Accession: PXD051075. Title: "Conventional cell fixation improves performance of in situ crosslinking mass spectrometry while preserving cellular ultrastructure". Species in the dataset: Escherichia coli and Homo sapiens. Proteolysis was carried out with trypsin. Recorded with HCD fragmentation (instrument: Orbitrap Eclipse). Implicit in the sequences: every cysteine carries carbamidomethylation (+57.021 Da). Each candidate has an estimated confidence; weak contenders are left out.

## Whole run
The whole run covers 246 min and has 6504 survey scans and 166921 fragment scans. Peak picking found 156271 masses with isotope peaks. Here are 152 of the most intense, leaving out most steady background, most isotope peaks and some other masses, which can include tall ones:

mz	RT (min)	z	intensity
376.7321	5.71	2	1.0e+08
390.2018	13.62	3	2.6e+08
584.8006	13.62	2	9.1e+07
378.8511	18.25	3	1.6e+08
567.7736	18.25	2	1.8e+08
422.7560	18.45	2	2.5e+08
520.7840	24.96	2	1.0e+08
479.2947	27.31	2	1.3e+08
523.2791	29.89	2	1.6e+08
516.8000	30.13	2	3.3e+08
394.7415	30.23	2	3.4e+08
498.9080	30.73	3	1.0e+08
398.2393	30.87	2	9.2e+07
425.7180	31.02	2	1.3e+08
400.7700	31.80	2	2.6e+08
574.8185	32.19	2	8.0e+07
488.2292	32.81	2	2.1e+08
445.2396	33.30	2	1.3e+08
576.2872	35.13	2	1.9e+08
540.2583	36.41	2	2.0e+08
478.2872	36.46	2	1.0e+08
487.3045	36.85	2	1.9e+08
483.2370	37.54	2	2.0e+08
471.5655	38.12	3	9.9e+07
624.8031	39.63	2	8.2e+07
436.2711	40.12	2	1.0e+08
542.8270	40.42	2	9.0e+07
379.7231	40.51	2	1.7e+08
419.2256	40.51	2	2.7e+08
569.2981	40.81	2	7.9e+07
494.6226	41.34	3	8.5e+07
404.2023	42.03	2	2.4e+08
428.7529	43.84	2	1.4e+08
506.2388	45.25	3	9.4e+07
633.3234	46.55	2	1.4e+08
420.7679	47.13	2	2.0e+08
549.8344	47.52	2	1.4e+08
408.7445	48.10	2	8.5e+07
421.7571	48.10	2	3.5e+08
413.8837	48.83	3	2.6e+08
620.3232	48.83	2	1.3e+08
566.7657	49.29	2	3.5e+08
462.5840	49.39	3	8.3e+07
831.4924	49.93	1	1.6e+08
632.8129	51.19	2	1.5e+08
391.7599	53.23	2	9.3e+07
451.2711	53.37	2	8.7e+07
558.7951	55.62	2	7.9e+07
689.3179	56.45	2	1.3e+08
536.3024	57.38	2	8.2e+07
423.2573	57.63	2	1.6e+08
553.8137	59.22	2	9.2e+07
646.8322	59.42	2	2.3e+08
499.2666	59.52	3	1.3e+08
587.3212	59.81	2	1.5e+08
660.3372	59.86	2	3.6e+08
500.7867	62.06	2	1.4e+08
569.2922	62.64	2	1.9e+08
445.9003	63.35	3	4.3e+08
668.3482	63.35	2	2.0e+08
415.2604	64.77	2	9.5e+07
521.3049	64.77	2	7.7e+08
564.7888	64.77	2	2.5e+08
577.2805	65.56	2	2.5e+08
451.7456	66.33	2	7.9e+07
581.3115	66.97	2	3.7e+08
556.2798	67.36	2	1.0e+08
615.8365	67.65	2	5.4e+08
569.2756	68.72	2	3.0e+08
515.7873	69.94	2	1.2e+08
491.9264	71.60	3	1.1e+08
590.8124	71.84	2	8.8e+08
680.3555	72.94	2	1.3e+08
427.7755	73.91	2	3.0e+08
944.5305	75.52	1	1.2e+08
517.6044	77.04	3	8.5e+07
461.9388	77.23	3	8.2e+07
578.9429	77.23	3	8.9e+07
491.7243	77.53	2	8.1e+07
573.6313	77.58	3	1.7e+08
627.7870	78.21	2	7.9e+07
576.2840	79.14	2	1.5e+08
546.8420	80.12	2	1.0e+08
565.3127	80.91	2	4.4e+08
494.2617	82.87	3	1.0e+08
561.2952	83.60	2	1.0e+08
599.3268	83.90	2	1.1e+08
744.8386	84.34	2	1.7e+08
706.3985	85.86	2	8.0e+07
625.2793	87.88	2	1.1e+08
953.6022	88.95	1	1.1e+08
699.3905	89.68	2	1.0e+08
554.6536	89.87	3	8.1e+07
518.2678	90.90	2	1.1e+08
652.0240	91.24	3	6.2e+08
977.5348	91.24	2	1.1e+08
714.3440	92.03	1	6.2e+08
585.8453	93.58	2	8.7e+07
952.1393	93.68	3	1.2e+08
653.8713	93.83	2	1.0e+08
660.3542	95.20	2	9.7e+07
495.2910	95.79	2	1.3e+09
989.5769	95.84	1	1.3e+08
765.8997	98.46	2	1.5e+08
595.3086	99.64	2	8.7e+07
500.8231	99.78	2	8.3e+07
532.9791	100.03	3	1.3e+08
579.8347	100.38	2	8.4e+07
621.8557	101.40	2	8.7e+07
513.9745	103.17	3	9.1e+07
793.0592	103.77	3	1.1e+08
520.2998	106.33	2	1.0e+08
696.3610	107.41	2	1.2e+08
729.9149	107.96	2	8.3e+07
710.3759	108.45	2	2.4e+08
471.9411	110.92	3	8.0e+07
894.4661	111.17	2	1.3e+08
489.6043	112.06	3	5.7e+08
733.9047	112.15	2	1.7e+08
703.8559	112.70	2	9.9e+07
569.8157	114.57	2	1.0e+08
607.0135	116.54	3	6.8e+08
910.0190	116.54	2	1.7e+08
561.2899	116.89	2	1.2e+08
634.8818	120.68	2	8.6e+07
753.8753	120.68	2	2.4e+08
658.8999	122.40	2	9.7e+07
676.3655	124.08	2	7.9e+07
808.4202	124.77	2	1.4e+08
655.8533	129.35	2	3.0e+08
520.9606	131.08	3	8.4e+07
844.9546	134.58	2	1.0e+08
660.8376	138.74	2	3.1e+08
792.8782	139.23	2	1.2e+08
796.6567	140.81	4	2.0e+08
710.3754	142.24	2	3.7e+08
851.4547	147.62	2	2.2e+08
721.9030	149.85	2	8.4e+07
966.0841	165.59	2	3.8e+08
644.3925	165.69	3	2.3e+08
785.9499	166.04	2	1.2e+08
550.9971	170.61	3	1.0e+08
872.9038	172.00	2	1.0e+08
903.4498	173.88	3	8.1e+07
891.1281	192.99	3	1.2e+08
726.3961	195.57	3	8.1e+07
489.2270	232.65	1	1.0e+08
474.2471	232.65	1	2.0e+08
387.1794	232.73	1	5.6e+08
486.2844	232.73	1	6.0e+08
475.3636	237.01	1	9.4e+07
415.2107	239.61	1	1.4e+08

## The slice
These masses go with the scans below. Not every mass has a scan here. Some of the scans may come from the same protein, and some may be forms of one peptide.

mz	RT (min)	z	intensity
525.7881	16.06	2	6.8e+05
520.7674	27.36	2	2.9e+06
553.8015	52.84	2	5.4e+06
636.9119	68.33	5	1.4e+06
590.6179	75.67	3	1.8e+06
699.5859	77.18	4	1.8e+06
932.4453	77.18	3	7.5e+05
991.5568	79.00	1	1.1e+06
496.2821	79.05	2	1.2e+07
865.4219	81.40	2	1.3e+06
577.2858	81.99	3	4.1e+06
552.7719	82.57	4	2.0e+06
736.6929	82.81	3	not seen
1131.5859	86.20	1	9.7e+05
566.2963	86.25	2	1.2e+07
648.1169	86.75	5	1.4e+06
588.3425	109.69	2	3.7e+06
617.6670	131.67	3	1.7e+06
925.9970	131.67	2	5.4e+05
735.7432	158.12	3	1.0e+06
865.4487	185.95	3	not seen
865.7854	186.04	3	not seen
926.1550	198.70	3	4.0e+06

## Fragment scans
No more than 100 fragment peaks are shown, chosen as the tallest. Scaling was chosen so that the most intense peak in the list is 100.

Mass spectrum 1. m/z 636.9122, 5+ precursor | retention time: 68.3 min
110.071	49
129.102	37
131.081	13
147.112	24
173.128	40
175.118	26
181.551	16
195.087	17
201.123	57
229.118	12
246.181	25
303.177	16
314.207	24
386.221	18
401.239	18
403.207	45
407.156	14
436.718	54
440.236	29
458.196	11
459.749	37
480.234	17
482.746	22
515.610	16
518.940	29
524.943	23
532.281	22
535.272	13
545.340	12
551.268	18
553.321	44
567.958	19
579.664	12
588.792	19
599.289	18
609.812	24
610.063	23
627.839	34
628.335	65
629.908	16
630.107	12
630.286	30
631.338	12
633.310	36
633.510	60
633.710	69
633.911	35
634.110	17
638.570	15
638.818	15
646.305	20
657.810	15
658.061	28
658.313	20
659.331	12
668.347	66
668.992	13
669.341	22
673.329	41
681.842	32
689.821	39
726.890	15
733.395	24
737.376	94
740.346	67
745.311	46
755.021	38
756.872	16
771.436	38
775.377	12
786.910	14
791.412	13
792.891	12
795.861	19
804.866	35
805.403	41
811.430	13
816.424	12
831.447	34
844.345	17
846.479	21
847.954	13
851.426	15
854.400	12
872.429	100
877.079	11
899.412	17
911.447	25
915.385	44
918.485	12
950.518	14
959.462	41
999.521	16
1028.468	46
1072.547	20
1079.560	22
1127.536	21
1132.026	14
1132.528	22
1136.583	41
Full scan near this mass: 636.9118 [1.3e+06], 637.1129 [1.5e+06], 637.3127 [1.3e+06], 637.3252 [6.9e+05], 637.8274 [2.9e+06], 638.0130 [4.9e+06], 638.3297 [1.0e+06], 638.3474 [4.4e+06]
Peptide call: SAAREDDSIRPFKVETSDEEIHDLHQR, very high, 99%
From: Epoxide hydrolase 1 (EPHX1, P07099)
Peaks accounted for: 110.07 -> imm(H) | 131.08 -> a2 | 175.12 -> y1 | 303.18 -> y2 | 403.21 -> y6++ | 440.24 -> y3 | 459.75 -> y7++ | 524.94 -> b14+++ | 551.27 -> b10++ | 553.32 -> y4 | 567.96 -> b15+++ | 588.79 -> y9++ | 630.29 -> b6 | 633.31 -> parent-H2O^5 | 633.51 -> parent-NH3^5 | 633.71 -> parent-NH3^5 isotope | 633.91 -> parent-NH3^5 2nd isotope | 634.11 -> parent-NH3^5 3rd isotope | 646.31 -> y10++ | 668.35 -> y5 | 668.99 -> b18+++ | 673.33 -> b12++ | 689.82 -> y11++ | 737.38 -> b13++ | 740.35 -> y12++ | 745.31 -> b7 | 755.02 -> b20+++ | 786.91 -> b14++ | 795.86 -> y13-H2O++ | 804.87 -> y13++ | 805.40 -> y6 | 851.43 -> b15++ | 854.40 -> y14++ | 918.49 -> y7 | 1132.03 -> b20++ | 1132.53 -> b20++ isotope
Likely interfering peptide: HGEIDYEAIVK, 2+, precursor 637.32. Ions: 147.11 -> y1 | 195.09 -> b2 | 246.18 -> y2 | 844.35 -> b7 | 915.39 -> b8 | 950.52 -> y8 | 1028.47 -> b9 | 1079.56 -> y9 | 1127.54 -> b10 | 1136.58 -> y10

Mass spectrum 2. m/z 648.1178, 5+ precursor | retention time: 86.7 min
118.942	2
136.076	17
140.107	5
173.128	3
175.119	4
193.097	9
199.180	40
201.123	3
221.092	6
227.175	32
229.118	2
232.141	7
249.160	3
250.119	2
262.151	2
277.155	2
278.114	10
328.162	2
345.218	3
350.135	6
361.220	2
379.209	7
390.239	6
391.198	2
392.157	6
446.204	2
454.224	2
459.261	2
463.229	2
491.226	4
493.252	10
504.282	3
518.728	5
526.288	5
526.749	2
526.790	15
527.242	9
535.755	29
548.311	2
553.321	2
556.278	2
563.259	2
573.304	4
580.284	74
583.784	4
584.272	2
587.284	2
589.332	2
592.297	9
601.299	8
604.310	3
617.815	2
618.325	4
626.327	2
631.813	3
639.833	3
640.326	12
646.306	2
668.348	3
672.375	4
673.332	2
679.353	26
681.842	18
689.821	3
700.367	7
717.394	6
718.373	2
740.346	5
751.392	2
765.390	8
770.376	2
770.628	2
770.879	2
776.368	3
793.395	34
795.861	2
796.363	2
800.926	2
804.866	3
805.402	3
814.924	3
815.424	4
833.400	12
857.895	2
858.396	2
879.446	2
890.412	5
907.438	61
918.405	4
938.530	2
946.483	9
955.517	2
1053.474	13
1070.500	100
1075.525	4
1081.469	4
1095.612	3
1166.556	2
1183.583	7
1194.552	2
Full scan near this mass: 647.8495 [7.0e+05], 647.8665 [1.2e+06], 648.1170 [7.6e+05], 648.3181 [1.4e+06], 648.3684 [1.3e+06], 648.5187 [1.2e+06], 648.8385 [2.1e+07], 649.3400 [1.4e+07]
Peptide call: SAAREDDSIRPFK[Propionyl]VETSDEEIHDLHQR, low, 40%; or something unlisted, low, 60%
From: Epoxide hydrolase 1 (EPHX1, P07099), if the peptide is right
Peaks accounted for: 175.12 -> y1 | 553.32 -> y4 | 580.28 -> y9-NH3++ | 646.31 -> y10++ | 668.35 -> y5 | 673.33 -> b12++ | 689.82 -> y11++ | 740.35 -> y12++ | 765.39 -> b13++ | 795.86 -> y13-H2O++ | 796.36 -> y13-H2O++ isotope | 804.87 -> y13++ | 805.40 -> y6 | 814.92 -> b14++ | 815.42 -> b14++ isotope | 879.45 -> b15++

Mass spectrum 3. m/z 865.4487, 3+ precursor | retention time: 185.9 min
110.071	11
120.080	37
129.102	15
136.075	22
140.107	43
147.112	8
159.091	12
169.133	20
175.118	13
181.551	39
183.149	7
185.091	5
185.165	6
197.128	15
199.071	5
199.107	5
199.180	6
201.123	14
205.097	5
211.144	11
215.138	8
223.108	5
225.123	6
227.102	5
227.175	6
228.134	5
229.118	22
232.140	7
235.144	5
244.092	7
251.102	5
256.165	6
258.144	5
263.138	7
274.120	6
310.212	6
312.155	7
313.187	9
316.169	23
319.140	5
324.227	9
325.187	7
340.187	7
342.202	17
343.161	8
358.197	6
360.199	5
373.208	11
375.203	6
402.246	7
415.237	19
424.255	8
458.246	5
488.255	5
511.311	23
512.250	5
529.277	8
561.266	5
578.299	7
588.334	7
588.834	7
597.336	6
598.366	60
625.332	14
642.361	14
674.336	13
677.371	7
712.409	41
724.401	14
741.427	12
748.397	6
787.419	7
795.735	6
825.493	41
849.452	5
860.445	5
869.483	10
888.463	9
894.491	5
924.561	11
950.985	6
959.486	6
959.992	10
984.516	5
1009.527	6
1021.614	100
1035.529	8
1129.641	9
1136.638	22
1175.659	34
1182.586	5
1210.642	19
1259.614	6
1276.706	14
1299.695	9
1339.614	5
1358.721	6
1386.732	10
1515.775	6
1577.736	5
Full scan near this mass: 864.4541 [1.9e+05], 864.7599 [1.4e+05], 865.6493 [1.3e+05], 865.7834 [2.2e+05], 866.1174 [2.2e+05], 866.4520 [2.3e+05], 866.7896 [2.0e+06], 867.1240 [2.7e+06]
Peptide call: MK[Propionyl]VYVPTGFSAFPFELLHTPEK, low, 40%; or something unlisted, low, 60%
From: Epoxide hydrolase 1 (EPHX1, P07099), if the peptide is right
Peaks accounted for: 110.07 -> imm(H) | 120.08 -> imm(F) | 129.10 -> y1-H2O | 136.08 -> imm(Y) | 147.11 -> y1 | 229.12 -> y4-NH3++ | 258.14 -> y2-H2O | 316.17 -> b2 | 373.21 -> y3 | 415.24 -> b3 | 561.27 -> b4-NH3 | 578.30 -> b4 | 677.37 -> b5 | 724.40 -> y6 | 860.45 -> y15++ | 950.99 -> y17-NH3++ | 959.49 -> y17++ | 959.99 -> y17++ isotope | 1210.64 -> y10 | 1515.78 -> y13

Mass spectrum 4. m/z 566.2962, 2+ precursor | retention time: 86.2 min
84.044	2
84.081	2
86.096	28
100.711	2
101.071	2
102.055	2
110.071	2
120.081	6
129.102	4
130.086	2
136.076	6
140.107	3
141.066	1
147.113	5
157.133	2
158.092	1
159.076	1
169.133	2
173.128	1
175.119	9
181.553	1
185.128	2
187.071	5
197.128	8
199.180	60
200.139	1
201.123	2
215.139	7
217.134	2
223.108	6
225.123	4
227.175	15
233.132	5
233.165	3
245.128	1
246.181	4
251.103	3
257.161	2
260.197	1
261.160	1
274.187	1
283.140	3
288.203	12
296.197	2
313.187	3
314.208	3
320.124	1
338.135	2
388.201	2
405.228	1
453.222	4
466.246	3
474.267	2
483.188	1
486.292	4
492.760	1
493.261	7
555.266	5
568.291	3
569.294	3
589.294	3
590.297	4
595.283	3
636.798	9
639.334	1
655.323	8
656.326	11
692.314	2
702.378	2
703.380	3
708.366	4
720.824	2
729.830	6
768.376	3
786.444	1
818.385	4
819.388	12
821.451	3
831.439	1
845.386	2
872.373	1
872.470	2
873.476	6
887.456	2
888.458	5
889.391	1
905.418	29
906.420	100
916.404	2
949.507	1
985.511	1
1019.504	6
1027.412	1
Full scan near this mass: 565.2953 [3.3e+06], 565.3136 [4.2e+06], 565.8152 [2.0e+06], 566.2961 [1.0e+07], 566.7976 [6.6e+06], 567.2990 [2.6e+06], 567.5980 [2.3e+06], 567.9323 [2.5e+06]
Peptide call: LISYSYMVR, very high, 99%
From: Epoxide hydrolase 1 (EPHX1, P07099)
Peaks accounted for: 86.10 -> imm(L/I) | 136.08 -> imm(Y) | 158.09 -> y1-NH3 | 175.12 -> y1 | 199.18 -> a2 | 227.18 -> b2 | 257.16 -> y2-NH3 | 274.19 -> y2 | 296.20 -> b3-H2O | 314.21 -> b3 | 320.12 -> int. SYS-H2O | 338.14 -> int. SYS | 388.20 -> y3-NH3 | 405.23 -> y3 | 568.29 -> y4 | 655.32 -> y5 | 818.39 -> y6 | 905.42 -> y7

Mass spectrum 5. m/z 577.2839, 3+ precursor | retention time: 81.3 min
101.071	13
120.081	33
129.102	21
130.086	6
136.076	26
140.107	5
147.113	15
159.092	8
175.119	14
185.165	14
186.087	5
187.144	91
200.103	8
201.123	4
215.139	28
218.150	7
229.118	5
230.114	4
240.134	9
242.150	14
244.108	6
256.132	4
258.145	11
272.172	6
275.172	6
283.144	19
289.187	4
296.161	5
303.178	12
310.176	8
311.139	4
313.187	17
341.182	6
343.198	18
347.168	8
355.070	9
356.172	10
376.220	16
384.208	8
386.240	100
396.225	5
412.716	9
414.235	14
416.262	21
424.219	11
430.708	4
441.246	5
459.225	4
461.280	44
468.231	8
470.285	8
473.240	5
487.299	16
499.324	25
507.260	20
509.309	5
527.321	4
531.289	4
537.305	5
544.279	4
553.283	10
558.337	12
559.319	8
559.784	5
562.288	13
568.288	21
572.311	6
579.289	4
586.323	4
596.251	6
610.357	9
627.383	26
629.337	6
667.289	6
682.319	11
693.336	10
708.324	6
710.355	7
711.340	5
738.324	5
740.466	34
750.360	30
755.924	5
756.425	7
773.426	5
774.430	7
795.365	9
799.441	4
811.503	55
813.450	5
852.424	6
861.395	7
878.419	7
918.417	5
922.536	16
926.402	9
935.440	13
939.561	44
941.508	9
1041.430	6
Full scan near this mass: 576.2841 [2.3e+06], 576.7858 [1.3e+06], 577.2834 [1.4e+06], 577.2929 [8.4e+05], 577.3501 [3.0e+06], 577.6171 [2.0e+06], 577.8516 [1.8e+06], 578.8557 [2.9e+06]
Peptide call: FYKENLGQGWMTQK, very high, 99%
From: Epoxide hydrolase 1 (EPHX1, P07099)
Peaks accounted for: 101.07 -> imm(Q) | 120.08 -> imm(F) | 129.10 -> y1-H2O | 130.09 -> y1-NH3 | 136.08 -> imm(Y) | 147.11 -> y1 | 159.09 -> imm(W) | 258.15 -> y2-NH3 | 275.17 -> y2 | 283.14 -> a2 | 311.14 -> b2 | 376.22 -> y3 | 430.71 -> y7-H2O++ | 507.26 -> y4 | 682.32 -> b5 | 693.34 -> y5 | 710.36 -> y12++ | 750.36 -> y6 | 852.42 -> b7 | 861.40 -> y7-NH3 | 878.42 -> y7 | 918.42 -> y8-NH3 | 935.44 -> y8
Likely interfering peptide: LDMSEFQER, 2+, precursor 577.76. Ions: 175.12 -> y1 | 229.12 -> b2 | 579.29 -> y4 | 795.37 -> y6 | 926.40 -> y7 | 1041.43 -> y8

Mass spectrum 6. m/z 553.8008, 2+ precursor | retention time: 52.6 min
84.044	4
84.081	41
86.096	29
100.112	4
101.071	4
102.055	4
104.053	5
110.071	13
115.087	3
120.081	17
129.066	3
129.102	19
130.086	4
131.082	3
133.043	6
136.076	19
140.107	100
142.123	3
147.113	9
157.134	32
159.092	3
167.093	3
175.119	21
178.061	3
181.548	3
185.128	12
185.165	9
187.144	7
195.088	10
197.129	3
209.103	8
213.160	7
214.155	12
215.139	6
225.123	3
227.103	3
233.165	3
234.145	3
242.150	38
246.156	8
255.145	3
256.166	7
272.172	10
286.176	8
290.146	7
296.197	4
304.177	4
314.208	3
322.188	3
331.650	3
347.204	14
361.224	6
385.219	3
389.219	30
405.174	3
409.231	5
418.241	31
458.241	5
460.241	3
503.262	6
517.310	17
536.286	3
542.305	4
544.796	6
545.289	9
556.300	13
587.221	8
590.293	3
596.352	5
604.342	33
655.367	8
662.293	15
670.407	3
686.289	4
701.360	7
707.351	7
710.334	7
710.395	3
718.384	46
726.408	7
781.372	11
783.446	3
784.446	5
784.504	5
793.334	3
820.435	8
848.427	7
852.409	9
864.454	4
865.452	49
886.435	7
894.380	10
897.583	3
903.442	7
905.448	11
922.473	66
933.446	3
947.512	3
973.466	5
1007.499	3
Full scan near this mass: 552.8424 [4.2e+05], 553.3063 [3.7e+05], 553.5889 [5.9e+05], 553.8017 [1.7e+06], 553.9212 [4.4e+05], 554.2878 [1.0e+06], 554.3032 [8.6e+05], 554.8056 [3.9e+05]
Peptide call: K[Propionyl]GFNSVATAR, moderate, 80%; or [Propionyl]-KGFNSVATAR, very low, 10%
The fragments leave the site open.
From: Epoxide hydrolase 1 (EPHX1, P07099)
Peaks accounted for (top candidate): 120.08 -> imm(F) | 157.13 -> a1 | 175.12 -> y1 | 214.16 -> a2 | 225.12 -> b2-NH3 | 242.15 -> b2 | 246.16 -> y2 | 347.20 -> y3 | 361.22 -> a3 | 389.22 -> b3 | 418.24 -> y4 | 503.26 -> b4 | 517.31 -> y5 | 544.80 -> parent-H2O++ | 545.29 -> parent-NH3++ | 590.29 -> b5 | 604.34 -> y6 | 701.36 -> y7-NH3 | 718.38 -> y7 | 848.43 -> y8-NH3 | 865.45 -> y8 | 905.45 -> y9-NH3 | 922.47 -> y9

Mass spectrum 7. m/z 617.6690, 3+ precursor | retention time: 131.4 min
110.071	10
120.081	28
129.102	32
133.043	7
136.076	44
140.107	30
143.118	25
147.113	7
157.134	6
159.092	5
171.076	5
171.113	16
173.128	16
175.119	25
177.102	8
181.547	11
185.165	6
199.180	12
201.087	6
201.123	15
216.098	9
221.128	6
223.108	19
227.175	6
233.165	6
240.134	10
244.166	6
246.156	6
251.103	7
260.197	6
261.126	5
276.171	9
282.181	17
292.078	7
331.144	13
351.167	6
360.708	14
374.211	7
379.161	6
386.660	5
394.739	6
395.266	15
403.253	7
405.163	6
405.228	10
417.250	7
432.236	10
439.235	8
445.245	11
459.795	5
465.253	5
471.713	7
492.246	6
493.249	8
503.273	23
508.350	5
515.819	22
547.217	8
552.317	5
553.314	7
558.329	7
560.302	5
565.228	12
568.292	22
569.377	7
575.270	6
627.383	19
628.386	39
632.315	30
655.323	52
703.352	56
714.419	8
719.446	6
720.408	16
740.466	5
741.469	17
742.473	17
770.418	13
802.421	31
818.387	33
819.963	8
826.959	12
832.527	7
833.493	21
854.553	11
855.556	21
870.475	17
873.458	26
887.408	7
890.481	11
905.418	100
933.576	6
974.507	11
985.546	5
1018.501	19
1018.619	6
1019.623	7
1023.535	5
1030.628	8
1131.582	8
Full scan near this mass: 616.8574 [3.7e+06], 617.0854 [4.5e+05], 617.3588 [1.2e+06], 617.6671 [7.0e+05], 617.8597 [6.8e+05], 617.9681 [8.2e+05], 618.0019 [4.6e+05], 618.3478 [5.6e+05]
Relative to scan 4, the neutral mass is about 719.41 Da heavier. The peaks in common include that scan's y1, y3, y4, y5, y6 and y7.
Peptide call: FKYPK[Propionyl]LISYSYMVR, high, 90%
From: Epoxide hydrolase 1 (EPHX1, P07099)
Peaks accounted for: 120.08 -> imm(F) | 136.08 -> imm(Y) | 175.12 -> y1 | 276.17 -> b2 | 360.71 -> b5++ | 395.27 -> int. PK[Propionyl]L | 405.23 -> y3 | 417.25 -> b6++ | 439.24 -> b3 | 445.25 -> int. YPK[Propionyl] | 508.35 -> int. PK[Propionyl]LI | 558.33 -> int. YPK[Propionyl]L | 568.29 -> y4 | 655.32 -> y5 | 720.41 -> b5 | 818.39 -> y6 | 833.49 -> b6 | 887.41 -> y7-H2O | 905.42 -> y7 | 1018.50 -> y8 | 1131.58 -> y9

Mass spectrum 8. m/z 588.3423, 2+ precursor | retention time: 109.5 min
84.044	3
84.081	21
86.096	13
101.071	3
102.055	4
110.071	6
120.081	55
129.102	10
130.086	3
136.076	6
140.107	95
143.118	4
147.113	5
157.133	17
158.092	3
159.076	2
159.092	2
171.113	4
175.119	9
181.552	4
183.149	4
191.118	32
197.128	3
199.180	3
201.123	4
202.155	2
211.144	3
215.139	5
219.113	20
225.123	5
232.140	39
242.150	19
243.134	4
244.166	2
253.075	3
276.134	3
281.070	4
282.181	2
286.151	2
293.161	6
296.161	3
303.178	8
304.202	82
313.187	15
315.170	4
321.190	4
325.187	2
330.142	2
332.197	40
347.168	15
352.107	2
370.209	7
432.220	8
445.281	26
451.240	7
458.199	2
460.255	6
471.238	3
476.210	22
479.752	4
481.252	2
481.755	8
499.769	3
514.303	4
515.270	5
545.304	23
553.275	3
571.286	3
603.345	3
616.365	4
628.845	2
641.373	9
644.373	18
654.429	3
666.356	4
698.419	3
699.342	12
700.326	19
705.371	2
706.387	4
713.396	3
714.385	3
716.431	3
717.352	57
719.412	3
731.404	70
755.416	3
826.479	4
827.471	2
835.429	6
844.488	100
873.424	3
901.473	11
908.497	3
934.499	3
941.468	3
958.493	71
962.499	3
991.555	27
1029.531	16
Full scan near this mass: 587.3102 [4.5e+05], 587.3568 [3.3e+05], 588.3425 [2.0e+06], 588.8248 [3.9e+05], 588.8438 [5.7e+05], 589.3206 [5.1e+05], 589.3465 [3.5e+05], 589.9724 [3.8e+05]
Peptide call: K[Propionyl]FLSVLERQ, high, 90%
From: Epoxide hydrolase 1 (EPHX1, P07099)
Peaks accounted for: 84.04 -> imm(E-H2O) | 86.10 -> imm(L/I) | 101.07 -> imm(Q) | 102.06 -> imm(E) | 120.08 -> imm(F) | 157.13 -> a1 | 201.12 -> int. LS | 215.14 -> int. LE-CO | 225.12 -> int. LE-H2O | 243.13 -> int. LE | 286.15 -> y2-NH3 | 303.18 -> y2 | 304.20 -> a2 | 315.17 -> b2-NH3 | 332.20 -> b2 | 432.22 -> y3 | 445.28 -> b3 | 514.30 -> b4-H2O | 545.30 -> y4 | 644.37 -> y5 | 713.40 -> y6-H2O | 714.39 -> y6-NH3 | 731.40 -> y6 | 826.48 -> y7-H2O | 844.49 -> y7 | 991.56 -> y8

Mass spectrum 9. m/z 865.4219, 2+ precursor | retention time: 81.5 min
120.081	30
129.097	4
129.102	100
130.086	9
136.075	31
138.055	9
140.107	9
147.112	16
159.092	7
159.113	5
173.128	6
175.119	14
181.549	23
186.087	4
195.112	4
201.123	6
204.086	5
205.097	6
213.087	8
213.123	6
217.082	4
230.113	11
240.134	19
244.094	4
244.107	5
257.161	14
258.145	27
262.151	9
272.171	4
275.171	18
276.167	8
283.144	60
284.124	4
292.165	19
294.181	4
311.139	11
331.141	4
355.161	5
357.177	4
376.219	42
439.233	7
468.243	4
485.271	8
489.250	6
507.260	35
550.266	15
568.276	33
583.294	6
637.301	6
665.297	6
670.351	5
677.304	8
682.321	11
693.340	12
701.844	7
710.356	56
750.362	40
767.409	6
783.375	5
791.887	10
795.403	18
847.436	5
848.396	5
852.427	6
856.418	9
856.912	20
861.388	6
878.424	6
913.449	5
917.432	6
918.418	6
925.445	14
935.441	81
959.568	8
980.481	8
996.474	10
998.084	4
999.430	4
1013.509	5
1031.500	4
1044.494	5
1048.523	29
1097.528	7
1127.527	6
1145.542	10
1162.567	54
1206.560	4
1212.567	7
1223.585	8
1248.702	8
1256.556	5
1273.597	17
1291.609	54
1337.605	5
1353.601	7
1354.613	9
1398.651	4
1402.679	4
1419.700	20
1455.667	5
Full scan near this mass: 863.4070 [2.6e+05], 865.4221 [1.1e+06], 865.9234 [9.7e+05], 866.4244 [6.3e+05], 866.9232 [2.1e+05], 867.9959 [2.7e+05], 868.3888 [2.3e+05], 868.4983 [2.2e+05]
Same neutral mass as scan 5, in a different charge state and at about the same time. Shared peaks include scan 5's y2, y3, y4, y5, y6, y7, y8 and y12++.
Peptide call: FYKENLGQGWMTQK, very high, 99%
From: Epoxide hydrolase 1 (EPHX1, P07099)
Peaks accounted for: 120.08 -> imm(F) | 129.10 -> y1-H2O | 130.09 -> y1-NH3 | 136.08 -> imm(Y) | 147.11 -> y1 | 159.09 -> imm(W) | 186.09 -> int. GQ | 230.11 -> int. TQ | 244.09 -> int. EN | 244.11 -> int. GW | 257.16 -> y2-H2O | 258.15 -> y2-NH3 | 275.17 -> y2 | 283.14 -> a2 | 292.17 -> int. YK | 311.14 -> b2 | 357.18 -> int. ENL | 376.22 -> y3 | 439.23 -> b3 | 485.27 -> int. KENL | 489.25 -> y4-H2O | 507.26 -> y4 | 550.27 -> b4-H2O | 568.28 -> b4 | 637.30 -> y11-H2O++ | 665.30 -> b5-NH3 | 682.32 -> b5 | 693.34 -> y5 | 701.84 -> y12-NH3++ | 710.36 -> y12++ | 750.36 -> y6 | 767.41 -> a6 | 791.89 -> y13++ | 795.40 -> b6 | 852.43 -> b7 | 856.42 -> parent-H2O++ | 856.91 -> parent-NH3++ | 861.39 -> y7-NH3 | 878.42 -> y7 | 917.43 -> y8-H2O | 918.42 -> y8-NH3 | 935.44 -> y8 | 980.48 -> b8 | 1031.50 -> y9-NH3 | 1048.52 -> y9 | 1145.54 -> y10-NH3 | 1162.57 -> y10 | 1206.56 -> b10-NH3 | 1223.59 -> b10 | 1273.60 -> y11-H2O | 1291.61 -> y11 | 1337.61 -> b11-NH3 | 1354.61 -> b11 | 1402.68 -> y12-NH3 | 1419.70 -> y12 | 1455.67 -> b12

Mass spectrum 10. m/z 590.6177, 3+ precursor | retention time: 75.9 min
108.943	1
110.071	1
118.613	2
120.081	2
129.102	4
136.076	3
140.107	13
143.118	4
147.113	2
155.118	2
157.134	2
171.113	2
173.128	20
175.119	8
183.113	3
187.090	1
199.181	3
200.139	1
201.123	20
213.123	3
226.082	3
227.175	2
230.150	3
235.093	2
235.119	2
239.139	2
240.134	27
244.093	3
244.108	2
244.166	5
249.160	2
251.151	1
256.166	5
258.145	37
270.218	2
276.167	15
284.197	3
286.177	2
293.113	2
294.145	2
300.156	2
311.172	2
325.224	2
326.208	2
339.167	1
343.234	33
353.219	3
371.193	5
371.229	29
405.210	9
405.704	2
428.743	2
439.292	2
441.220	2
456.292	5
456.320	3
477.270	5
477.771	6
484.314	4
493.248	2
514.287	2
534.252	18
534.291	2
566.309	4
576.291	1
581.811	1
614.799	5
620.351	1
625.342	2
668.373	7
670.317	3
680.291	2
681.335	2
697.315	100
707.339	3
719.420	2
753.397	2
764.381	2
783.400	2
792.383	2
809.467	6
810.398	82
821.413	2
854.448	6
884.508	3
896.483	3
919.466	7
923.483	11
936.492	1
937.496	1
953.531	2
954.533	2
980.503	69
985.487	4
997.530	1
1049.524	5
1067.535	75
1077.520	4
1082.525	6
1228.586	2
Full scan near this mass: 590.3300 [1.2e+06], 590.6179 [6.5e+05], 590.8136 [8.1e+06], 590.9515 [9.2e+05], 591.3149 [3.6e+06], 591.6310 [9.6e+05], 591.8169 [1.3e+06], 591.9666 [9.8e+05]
Peptide call: ENLGQGWMTQK[Propionyl]HER, low, 40%; or something unlisted, low, 60%
From: Epoxide hydrolase 1 (EPHX1, P07099), if the peptide is right
Peaks accounted for: 110.07 -> imm(H) | 175.12 -> y1 | 226.08 -> b2-H2O | 244.09 -> b2 | 339.17 -> b3-H2O | 441.22 -> y3 | 493.25 -> y7++ | 614.80 -> y9++ | 625.34 -> y4 | 670.32 -> y10-NH3++ | 707.34 -> y11++ | 753.40 -> y5 | 854.45 -> y6 | 985.49 -> y7 | 1228.59 -> y9

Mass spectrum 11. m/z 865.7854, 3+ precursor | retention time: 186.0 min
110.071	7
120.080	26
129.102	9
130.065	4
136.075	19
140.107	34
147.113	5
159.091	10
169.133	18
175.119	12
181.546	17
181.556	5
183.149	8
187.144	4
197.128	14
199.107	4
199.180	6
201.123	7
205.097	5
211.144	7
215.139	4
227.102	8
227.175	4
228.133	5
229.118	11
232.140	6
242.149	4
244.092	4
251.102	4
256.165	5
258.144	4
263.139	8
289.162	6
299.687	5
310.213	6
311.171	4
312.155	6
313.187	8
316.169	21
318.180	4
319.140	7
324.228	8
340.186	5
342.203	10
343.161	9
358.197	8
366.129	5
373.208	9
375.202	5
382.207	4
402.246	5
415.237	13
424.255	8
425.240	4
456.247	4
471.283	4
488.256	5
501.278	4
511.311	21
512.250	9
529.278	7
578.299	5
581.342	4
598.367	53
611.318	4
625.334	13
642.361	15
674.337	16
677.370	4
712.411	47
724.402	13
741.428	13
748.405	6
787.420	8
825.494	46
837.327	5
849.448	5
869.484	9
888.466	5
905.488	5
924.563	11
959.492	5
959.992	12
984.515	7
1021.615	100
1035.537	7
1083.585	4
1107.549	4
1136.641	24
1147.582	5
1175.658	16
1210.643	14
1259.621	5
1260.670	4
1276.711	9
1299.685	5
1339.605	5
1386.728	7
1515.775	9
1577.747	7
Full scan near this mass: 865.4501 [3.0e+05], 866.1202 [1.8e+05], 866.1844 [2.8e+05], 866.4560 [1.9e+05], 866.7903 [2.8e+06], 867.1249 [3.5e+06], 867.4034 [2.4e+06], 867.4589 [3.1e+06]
Peptide call: MK[Propionyl]VYVPTGFSAFPFELLHTPEK as its M+1 isotope, low, 40%; or something unlisted, low, 60%
From: Epoxide hydrolase 1 (EPHX1, P07099), if the peptide is right
Peaks accounted for: 110.07 -> imm(H) | 120.08 -> imm(F) | 129.10 -> y1-H2O | 136.08 -> imm(Y) | 147.11 -> y1 | 229.12 -> y4-NH3++ | 258.14 -> y2-H2O | 316.17 -> b2 | 373.21 -> y3 | 415.24 -> b3 | 456.25 -> y4-H2O | 578.30 -> b4 | 611.32 -> y5 | 677.37 -> b5 | 724.40 -> y6 | 959.49 -> y17++ | 959.99 -> y17++ isotope | 1210.64 -> y10 | 1515.78 -> y13

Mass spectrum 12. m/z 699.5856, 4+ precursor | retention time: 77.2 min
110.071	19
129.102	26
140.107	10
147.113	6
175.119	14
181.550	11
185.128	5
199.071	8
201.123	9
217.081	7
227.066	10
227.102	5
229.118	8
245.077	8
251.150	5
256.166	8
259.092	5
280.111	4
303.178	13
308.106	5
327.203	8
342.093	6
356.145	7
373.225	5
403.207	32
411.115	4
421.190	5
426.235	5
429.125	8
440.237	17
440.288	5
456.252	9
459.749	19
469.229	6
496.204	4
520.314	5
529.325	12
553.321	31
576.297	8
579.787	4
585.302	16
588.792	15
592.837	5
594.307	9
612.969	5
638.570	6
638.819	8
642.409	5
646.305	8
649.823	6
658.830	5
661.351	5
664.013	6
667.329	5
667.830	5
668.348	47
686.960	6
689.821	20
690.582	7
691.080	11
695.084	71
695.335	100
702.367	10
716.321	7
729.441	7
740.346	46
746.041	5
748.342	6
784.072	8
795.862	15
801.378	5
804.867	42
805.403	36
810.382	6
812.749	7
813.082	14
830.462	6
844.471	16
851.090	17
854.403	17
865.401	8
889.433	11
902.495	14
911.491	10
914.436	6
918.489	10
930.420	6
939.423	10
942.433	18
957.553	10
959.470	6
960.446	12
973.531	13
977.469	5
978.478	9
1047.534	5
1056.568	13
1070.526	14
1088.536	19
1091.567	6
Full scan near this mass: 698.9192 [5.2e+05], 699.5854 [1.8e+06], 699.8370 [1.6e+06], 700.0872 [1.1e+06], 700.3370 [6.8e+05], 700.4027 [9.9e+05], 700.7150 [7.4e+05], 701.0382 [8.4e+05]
Relative to scan 1, this peptide measures about 385.21 Da lighter. Shared peaks include scan 1's y7, y7++, y9++, y10++, y11++, y12++, y13++ and y14++. Shifted by that mass, divided by the ion's charge: scan 1's b6 to 245.08 (b2 here), b14++ to 594.31 (b10++ here), b15++ to 658.83 (b11++ here), b20++ to 939.42 (b16++ here).
Peptide call: EDDSIRPFKVETSDEEIHDLHQR, very high, 99%
From: Epoxide hydrolase 1 (EPHX1, P07099)
Peaks accounted for: 110.07 -> imm(H) | 175.12 -> y1 | 201.12 -> int. SI | 217.08 -> a2 | 227.07 -> b2-H2O | 229.12 -> int. VE | 245.08 -> b2 | 251.15 -> int. IH | 259.09 -> int. EE | 303.18 -> y2 | 342.09 -> b3-H2O | 373.23 -> int. PFK | 403.21 -> y6++ | 429.13 -> b4-H2O | 440.24 -> y3 | 459.75 -> y7++ | 529.33 -> int. RPFK | 553.32 -> y4 | 579.79 -> y9-H2O++ | 585.30 -> b10-H2O++ | 588.79 -> y9++ | 594.31 -> b10++ | 638.57 -> y21++++ | 638.82 -> y21++++ isotope | 646.31 -> y10++ | 649.82 -> b11-H2O++ | 658.83 -> b11++ | 667.33 -> y22++++ | 668.35 -> y5 | 689.82 -> y11++ | 695.08 -> parent-H2O++++ | 695.34 -> parent-NH3++++ | 716.32 -> b6 | 740.35 -> y12++ | 746.04 -> y18+++ | 748.34 -> b19+++ | 795.86 -> y13-H2O++ | 801.38 -> b14-H2O++ | 804.87 -> y13++ | 805.40 -> y6 | 810.38 -> b14++ | 812.75 -> y20+++ | 813.08 -> y20+++ isotope | 851.09 -> y21+++ | 854.40 -> y14++ | 889.43 -> y22+++ | 918.49 -> y7 | 930.42 -> b16-H2O++ | 939.42 -> b16++ | 942.43 -> b8-H2O | 960.45 -> b8 | 1047.53 -> y8 | 1070.53 -> b9-H2O | 1088.54 -> b9

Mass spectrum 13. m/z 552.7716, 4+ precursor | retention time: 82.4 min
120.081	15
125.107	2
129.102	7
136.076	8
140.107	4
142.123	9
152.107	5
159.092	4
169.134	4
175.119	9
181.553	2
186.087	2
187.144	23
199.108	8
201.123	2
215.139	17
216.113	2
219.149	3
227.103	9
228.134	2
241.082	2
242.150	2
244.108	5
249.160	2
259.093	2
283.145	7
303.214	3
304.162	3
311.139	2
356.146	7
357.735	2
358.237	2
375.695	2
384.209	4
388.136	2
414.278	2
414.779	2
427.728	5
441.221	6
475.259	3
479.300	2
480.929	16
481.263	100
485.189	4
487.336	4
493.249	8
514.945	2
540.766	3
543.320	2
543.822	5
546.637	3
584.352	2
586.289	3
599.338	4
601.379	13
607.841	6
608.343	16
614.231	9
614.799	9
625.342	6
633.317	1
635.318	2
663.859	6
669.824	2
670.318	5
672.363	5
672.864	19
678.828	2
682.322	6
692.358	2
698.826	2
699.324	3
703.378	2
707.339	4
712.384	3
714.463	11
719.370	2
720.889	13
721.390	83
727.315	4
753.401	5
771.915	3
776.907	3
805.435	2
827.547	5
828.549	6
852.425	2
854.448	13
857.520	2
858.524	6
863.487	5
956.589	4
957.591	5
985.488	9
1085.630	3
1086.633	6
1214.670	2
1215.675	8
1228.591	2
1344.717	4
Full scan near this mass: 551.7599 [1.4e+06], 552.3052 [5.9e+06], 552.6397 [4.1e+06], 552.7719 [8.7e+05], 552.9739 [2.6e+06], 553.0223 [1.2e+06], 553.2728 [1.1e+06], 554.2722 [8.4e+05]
Against scan 5, the neutral mass is about 478.23 Da heavier. Shared peaks include scan 5's b2, b5 and b7. Moved by the same mass: that scan's y1 to 625.34 (y4 here), y2 to 753.40 (y5 here), y3 to 854.45 (y6 here), y4 to 985.49 (y7 here), y6 to 1228.59 (y9 here).
Peptide call: FYKENLGQGWMTQK[Propionyl]HER, high, 90%
From: Epoxide hydrolase 1 (EPHX1, P07099)
Peaks accounted for: 120.08 -> imm(F) | 136.08 -> imm(Y) | 159.09 -> imm(W) | 175.12 -> y1 | 283.15 -> a2 | 304.16 -> y2 | 311.14 -> b2 | 427.73 -> y6++ | 441.22 -> y3 | 493.25 -> y7++ | 586.29 -> y8++ | 614.80 -> y9++ | 625.34 -> y4 | 633.32 -> y15+++ | 669.82 -> y10-H2O++ | 670.32 -> y10-NH3++ | 678.83 -> y10++ | 682.32 -> b5 | 698.83 -> y11-NH3++ | 699.32 -> y11-NH3++ isotope | 707.34 -> y11++ | 753.40 -> y5 | 852.43 -> b7 | 854.45 -> y6 | 985.49 -> y7 | 1228.59 -> y9

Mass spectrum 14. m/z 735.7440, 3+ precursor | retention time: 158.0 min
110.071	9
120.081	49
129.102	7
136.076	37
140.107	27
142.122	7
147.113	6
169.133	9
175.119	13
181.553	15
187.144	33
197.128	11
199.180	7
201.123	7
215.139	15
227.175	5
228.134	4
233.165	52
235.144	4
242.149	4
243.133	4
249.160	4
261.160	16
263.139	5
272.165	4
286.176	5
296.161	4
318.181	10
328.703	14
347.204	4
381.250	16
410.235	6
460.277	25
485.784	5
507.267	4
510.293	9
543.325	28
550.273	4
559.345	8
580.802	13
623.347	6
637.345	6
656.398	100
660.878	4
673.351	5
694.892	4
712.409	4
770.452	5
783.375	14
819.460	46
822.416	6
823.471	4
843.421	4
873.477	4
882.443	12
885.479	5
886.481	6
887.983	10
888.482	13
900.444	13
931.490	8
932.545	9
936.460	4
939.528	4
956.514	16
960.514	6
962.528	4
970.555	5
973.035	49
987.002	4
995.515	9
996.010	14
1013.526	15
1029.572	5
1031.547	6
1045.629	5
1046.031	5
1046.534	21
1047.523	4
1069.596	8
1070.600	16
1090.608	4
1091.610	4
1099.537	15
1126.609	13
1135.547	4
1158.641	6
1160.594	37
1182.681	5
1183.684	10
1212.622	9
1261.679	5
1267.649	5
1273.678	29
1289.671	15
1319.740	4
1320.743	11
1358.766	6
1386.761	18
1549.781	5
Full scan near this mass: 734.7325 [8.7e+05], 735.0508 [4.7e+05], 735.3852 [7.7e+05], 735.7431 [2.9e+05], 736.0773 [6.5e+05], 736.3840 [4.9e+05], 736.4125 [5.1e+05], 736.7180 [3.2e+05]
Peptide call: FLGLTERDVELLYPVK[Propionyl]EK, high, 85%; or something unlisted, very low, 15%
From: Epoxide hydrolase 1 (EPHX1, P07099)
Peaks accounted for: 120.08 -> imm(F) | 129.10 -> y1-H2O | 136.08 -> imm(Y) | 147.11 -> y1 | 169.13 -> int. PV-CO | 187.14 -> int. LT-CO | 197.13 -> int. PV | 199.18 -> int. LL-CO | 215.14 -> int. LT | 227.18 -> int. LL | 233.17 -> a2 | 243.13 -> int. EL | 261.16 -> b2 | 318.18 -> b3 | 328.70 -> y5++ | 381.25 -> int. PVK[Propionyl] | 410.24 -> y6++ | 460.28 -> y3 | 510.29 -> int. PVK[Propionyl]E | 559.35 -> y4 | 580.80 -> b10++ | 637.35 -> b11++ | 656.40 -> y5 | 694.89 -> y11++ | 819.46 -> y6 | 873.48 -> b15++ | 887.98 -> y14++ | 888.48 -> y14++ isotope | 932.55 -> y7 | 973.04 -> y16++ | 1029.57 -> y17++ | 1031.55 -> b9 | 1045.63 -> y8 | 1160.59 -> b10 | 1273.68 -> b11 | 1358.77 -> a12 | 1386.76 -> b12

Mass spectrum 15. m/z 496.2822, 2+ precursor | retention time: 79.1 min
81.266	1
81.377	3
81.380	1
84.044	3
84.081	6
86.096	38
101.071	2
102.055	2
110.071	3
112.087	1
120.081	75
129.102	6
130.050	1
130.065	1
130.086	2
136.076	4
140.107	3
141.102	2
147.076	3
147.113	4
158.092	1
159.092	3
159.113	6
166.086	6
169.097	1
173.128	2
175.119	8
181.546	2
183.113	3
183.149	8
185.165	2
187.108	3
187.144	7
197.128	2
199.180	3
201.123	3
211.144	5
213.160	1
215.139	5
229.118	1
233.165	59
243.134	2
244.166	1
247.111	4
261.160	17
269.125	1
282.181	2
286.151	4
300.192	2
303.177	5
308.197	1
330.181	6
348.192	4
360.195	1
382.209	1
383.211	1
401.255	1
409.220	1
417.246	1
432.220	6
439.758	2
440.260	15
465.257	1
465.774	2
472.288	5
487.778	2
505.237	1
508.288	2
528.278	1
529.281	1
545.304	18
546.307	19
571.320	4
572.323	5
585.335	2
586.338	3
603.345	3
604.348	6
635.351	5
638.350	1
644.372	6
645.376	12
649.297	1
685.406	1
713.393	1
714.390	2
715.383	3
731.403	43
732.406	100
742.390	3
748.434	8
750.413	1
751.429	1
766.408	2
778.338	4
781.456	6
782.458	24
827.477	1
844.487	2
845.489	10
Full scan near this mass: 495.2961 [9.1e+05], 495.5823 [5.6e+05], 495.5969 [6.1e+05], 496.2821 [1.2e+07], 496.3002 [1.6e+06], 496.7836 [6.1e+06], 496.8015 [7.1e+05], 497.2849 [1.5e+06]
Compared with scan 8, this peptide measures about 184.12 Da lighter. Shared peaks include scan 8's y2, y3, y4, y5, y6 and y7. Shifted by that mass: that scan's b3 to 261.16 (b2 here).
Peptide call: FLSVLERQ, very high, 99%
From: Epoxide hydrolase 1 (EPHX1, P07099)
Peaks accounted for: 84.04 -> imm(E-H2O) | 86.10 -> imm(L/I) | 101.07 -> imm(Q) | 102.06 -> imm(E) | 112.09 -> imm(R-NH3) | 120.08 -> imm(F) | 130.05 -> y1-NH3 | 147.08 -> y1 | 159.11 -> int. SV-CO | 169.10 -> int. SV-H2O | 173.13 -> int. LS-CO | 183.11 -> int. LS-H2O | 185.17 -> int. VL-CO | 187.11 -> int. SV | 201.12 -> int. LS | 213.16 -> int. VL | 215.14 -> int. LE-CO | 233.17 -> a2 | 243.13 -> int. LE | 261.16 -> b2 | 282.18 -> int. LSV-H2O | 286.15 -> y2-NH3 | 300.19 -> int. LSV | 303.18 -> y2 | 330.18 -> b3-H2O | 348.19 -> b3 | 432.22 -> y3 | 528.28 -> y4-NH3 | 545.30 -> y4 | 644.37 -> y5 | 713.39 -> y6-H2O | 731.40 -> y6 | 827.48 -> b7-H2O | 844.49 -> y7 | 845.49 -> b7

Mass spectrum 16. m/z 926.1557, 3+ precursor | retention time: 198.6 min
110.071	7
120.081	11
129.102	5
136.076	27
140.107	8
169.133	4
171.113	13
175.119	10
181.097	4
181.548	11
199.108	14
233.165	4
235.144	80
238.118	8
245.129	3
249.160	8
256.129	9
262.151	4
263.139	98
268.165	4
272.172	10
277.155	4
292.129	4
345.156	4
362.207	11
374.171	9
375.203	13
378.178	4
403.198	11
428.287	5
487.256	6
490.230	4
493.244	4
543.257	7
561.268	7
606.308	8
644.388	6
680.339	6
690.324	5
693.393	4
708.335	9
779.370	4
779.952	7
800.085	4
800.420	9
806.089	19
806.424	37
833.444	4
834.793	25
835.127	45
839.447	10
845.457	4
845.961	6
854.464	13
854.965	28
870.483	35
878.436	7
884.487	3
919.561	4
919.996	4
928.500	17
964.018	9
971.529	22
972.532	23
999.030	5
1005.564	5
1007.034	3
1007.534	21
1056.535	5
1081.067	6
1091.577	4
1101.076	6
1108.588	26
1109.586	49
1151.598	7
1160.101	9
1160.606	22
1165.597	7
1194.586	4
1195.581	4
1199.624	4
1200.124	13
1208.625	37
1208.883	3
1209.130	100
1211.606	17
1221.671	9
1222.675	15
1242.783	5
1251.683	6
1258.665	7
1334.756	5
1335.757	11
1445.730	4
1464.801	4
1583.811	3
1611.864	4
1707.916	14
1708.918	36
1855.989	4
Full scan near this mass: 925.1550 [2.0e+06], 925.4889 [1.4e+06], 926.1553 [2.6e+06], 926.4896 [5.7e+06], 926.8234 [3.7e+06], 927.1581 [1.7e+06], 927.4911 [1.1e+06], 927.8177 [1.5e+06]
Peptide call: VYVPTGFSAFPFELLHTPEK[Propionyl]WVR, high, 85%; or something unlisted, very low, 15%
From: Epoxide hydrolase 1 (EPHX1, P07099)
Peaks accounted for: 110.07 -> imm(H) | 120.08 -> imm(F) | 136.08 -> imm(Y) | 175.12 -> y1 | 235.14 -> a2 | 238.12 -> int. PTG-H2O | 245.13 -> b2-H2O | 256.13 -> int. PTG | 263.14 -> b2 | 292.13 -> int. GFS | 362.21 -> b3 | 374.17 -> int. PFE | 403.20 -> int. PTGF | 487.26 -> int. PFEL | 490.23 -> int. PTGFS | 561.27 -> int. PTGFSA | 644.39 -> y4 | 845.46 -> y13-H2O++ | 845.96 -> y13-H2O++ isotope | 854.46 -> y13++ | 870.48 -> y6 | 971.53 -> y7 | 972.53 -> y7 isotope | 1007.03 -> y16++ | 1108.59 -> y8 | 1199.62 -> y20-NH3++ | 1221.67 -> y9 | 1334.76 -> y10 | 1707.92 -> y13

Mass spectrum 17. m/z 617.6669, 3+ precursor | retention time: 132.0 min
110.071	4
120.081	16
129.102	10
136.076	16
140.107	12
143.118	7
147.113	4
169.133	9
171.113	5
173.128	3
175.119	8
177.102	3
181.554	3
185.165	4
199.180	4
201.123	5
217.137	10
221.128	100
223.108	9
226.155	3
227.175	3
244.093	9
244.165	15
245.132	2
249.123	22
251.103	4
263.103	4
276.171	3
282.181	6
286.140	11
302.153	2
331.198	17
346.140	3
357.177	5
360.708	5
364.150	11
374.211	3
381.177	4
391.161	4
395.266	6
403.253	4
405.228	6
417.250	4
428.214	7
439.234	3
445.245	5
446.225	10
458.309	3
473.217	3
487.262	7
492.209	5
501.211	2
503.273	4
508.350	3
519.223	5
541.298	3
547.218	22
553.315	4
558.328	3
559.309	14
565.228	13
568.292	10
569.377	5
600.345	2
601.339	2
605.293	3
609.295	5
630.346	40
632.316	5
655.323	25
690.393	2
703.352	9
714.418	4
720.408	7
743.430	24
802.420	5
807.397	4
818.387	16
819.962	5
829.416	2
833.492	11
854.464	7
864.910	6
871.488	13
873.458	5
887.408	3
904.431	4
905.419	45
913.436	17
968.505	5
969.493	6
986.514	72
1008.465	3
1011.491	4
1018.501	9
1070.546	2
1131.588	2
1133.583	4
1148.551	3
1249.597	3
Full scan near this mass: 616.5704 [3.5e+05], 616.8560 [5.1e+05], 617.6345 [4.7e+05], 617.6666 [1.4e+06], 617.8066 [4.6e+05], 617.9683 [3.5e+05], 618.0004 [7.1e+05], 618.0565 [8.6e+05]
Same precursor as scan 7. The peaks in common include scan 7's y1, y3, y4, y5, y6, y7, y8 and y9.
Peptide call: FKYPK[Propionyl]LISYSYMVR, high, 90%
From: Epoxide hydrolase 1 (EPHX1, P07099)
Peaks accounted for: 120.08 -> imm(F) | 136.08 -> imm(Y) | 175.12 -> y1 | 276.17 -> b2 | 360.71 -> b5++ | 395.27 -> int. PK[Propionyl]L | 405.23 -> y3 | 417.25 -> b6++ | 439.23 -> b3 | 445.25 -> int. YPK[Propionyl] | 508.35 -> int. PK[Propionyl]LI | 558.33 -> int. YPK[Propionyl]L | 568.29 -> y4 | 655.32 -> y5 | 720.41 -> b5 | 818.39 -> y6 | 833.49 -> b6 | 887.41 -> y7-H2O | 905.42 -> y7 | 1018.50 -> y8 | 1131.59 -> y9

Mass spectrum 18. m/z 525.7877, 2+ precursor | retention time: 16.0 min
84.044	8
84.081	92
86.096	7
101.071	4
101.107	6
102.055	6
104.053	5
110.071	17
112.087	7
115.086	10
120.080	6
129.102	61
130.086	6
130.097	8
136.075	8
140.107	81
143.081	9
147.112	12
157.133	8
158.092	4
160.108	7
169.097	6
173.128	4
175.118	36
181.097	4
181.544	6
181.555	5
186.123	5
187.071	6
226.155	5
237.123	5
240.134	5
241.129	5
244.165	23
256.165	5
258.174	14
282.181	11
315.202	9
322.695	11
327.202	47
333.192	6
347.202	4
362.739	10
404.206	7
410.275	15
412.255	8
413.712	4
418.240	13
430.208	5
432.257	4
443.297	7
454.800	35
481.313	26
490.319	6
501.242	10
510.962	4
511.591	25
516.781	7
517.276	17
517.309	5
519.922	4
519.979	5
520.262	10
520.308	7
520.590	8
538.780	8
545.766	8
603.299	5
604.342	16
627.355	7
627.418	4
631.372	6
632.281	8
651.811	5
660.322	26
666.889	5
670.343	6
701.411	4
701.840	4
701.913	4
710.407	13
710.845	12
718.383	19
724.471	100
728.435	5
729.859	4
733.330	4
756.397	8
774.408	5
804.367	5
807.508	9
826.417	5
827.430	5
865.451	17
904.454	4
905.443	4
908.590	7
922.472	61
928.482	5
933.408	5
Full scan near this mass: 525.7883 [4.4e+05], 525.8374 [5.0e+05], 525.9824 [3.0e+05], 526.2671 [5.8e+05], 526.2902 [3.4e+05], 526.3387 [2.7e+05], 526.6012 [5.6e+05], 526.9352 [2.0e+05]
Peptide call: KGFNSVATAR, very high, 99%
From: Epoxide hydrolase 1 (EPHX1, P07099)
Peaks accounted for: 84.08 -> imm(K-NH3) | 101.11 -> a1 | 112.09 -> imm(R-NH3) | 120.08 -> imm(F) | 158.09 -> y1-NH3 | 169.10 -> b2-NH3 | 175.12 -> y1 | 186.12 -> b2 | 333.19 -> b3 | 347.20 -> y3 | 418.24 -> y4 | 430.21 -> b4-NH3 | 516.78 -> parent-H2O++ | 517.28 -> parent-NH3++ | 517.31 -> y5 | 604.34 -> y6 | 718.38 -> y7 | 865.45 -> y8 | 904.45 -> y9-H2O | 905.44 -> y9-NH3 | 922.47 -> y9

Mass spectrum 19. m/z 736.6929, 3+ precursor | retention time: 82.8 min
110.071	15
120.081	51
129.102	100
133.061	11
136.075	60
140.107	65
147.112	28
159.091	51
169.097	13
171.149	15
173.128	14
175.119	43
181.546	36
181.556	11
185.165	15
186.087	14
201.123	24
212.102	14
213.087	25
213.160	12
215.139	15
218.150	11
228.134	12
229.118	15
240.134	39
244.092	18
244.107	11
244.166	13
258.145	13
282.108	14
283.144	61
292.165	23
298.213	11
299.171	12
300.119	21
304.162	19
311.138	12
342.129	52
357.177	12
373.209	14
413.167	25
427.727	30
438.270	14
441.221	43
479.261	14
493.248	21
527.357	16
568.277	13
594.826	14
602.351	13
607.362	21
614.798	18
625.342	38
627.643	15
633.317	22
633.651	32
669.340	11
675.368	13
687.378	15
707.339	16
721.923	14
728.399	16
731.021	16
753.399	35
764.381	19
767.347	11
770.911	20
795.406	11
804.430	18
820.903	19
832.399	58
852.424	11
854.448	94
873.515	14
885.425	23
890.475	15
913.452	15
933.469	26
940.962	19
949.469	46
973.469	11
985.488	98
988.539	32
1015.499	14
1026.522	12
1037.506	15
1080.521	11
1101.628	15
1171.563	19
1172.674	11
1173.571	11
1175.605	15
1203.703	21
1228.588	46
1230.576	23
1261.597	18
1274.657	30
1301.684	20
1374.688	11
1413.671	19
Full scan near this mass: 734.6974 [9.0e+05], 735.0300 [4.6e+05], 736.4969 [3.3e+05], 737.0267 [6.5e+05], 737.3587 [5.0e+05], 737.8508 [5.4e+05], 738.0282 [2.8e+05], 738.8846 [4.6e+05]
Same neutral mass as scan 13, at another charge and at about the same time. Recurring here: scan 13's y6, y6++, y7, y7++, y9, y9++, y11++ and y15+++.
Peptide call: FYKENLGQGWMTQK[Propionyl]HER, high, 90%
From: Epoxide hydrolase 1 (EPHX1, P07099)
Peaks accounted for: 110.07 -> imm(H) | 120.08 -> imm(F) | 136.08 -> imm(Y) | 159.09 -> imm(W) | 175.12 -> y1 | 186.09 -> int. GQ | 228.13 -> int. NL | 240.13 -> int. KE-H2O | 244.09 -> int. EN | 244.11 -> int. GW | 258.15 -> int. KE | 283.14 -> a2 | 292.17 -> int. YK | 299.17 -> int. LGQ | 304.16 -> y2 | 311.14 -> b2 | 357.18 -> int. ENL | 427.73 -> y6++ | 441.22 -> y3 | 493.25 -> y7++ | 568.28 -> b4 | 614.80 -> y9++ | 625.34 -> y4 | 633.32 -> y15+++ | 633.65 -> y15+++ isotope | 707.34 -> y11++ | 731.02 -> parent-NH3+++ | 753.40 -> y5 | 795.41 -> b6 | 820.90 -> y13++ | 852.42 -> b7 | 854.45 -> y6 | 885.43 -> y14++ | 940.96 -> y15-NH3++ | 949.47 -> y15++ | 985.49 -> y7 | 1037.51 -> b9 | 1171.56 -> y8 | 1228.59 -> y9 | 1413.67 -> y11

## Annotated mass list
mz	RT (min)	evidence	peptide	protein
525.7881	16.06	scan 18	KGFNSVATAR	EPHX1
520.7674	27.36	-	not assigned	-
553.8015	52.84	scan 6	K[Propionyl]GFNSVATAR (site uncertain)	EPHX1
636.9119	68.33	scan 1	SAAREDDSIRPFKVETSDEEIHDLHQR	EPHX1
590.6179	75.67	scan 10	ENLGQGWMTQK[Propionyl]HER (only a guess)	EPHX1, if the peptide is right
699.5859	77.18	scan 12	EDDSIRPFKVETSDEEIHDLHQR	EPHX1
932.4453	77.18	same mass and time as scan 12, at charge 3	EDDSIRPFKVETSDEEIHDLHQR	EPHX1
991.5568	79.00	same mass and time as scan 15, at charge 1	FLSVLERQ	EPHX1
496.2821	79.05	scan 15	FLSVLERQ	EPHX1
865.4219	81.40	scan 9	FYKENLGQGWMTQK	EPHX1
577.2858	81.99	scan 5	FYKENLGQGWMTQK	EPHX1
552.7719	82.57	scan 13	FYKENLGQGWMTQK[Propionyl]HER	EPHX1
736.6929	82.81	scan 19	FYKENLGQGWMTQK[Propionyl]HER	EPHX1
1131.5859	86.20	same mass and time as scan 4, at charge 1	LISYSYMVR	EPHX1
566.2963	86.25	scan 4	LISYSYMVR	EPHX1
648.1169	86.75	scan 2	SAAREDDSIRPFK[Propionyl]VETSDEEIHDLHQR (only a guess)	EPHX1, if the peptide is right
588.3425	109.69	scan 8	K[Propionyl]FLSVLERQ	EPHX1
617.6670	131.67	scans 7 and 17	FKYPK[Propionyl]LISYSYMVR	EPHX1
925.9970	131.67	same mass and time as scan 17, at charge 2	FKYPK[Propionyl]LISYSYMVR	EPHX1
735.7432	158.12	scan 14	FLGLTERDVELLYPVK[Propionyl]EK	EPHX1
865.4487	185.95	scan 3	MK[Propionyl]VYVPTGFSAFPFELLHTPEK (only a guess)	EPHX1, if the peptide is right
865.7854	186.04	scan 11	MK[Propionyl]VYVPTGFSAFPFELLHTPEK as its M+1 isotope (only a guess)	EPHX1, if the peptide is right
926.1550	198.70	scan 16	VYVPTGFSAFPFELLHTPEK[Propionyl]WVR	EPHX1

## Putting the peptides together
- Scans 1, 4, 5, 6, 7, 8, 9, 12, 13, 14, 15, 16, 17, 18 and 19: 11 peptides of Epoxide hydrolase 1 (EPHX1, P07099). These scans cover residues 40-66, 197-206, 271-288, 373-389, 392-428 and 447-455 of its 455 residues. Scans 2, 3, 10 and 11 may belong here too.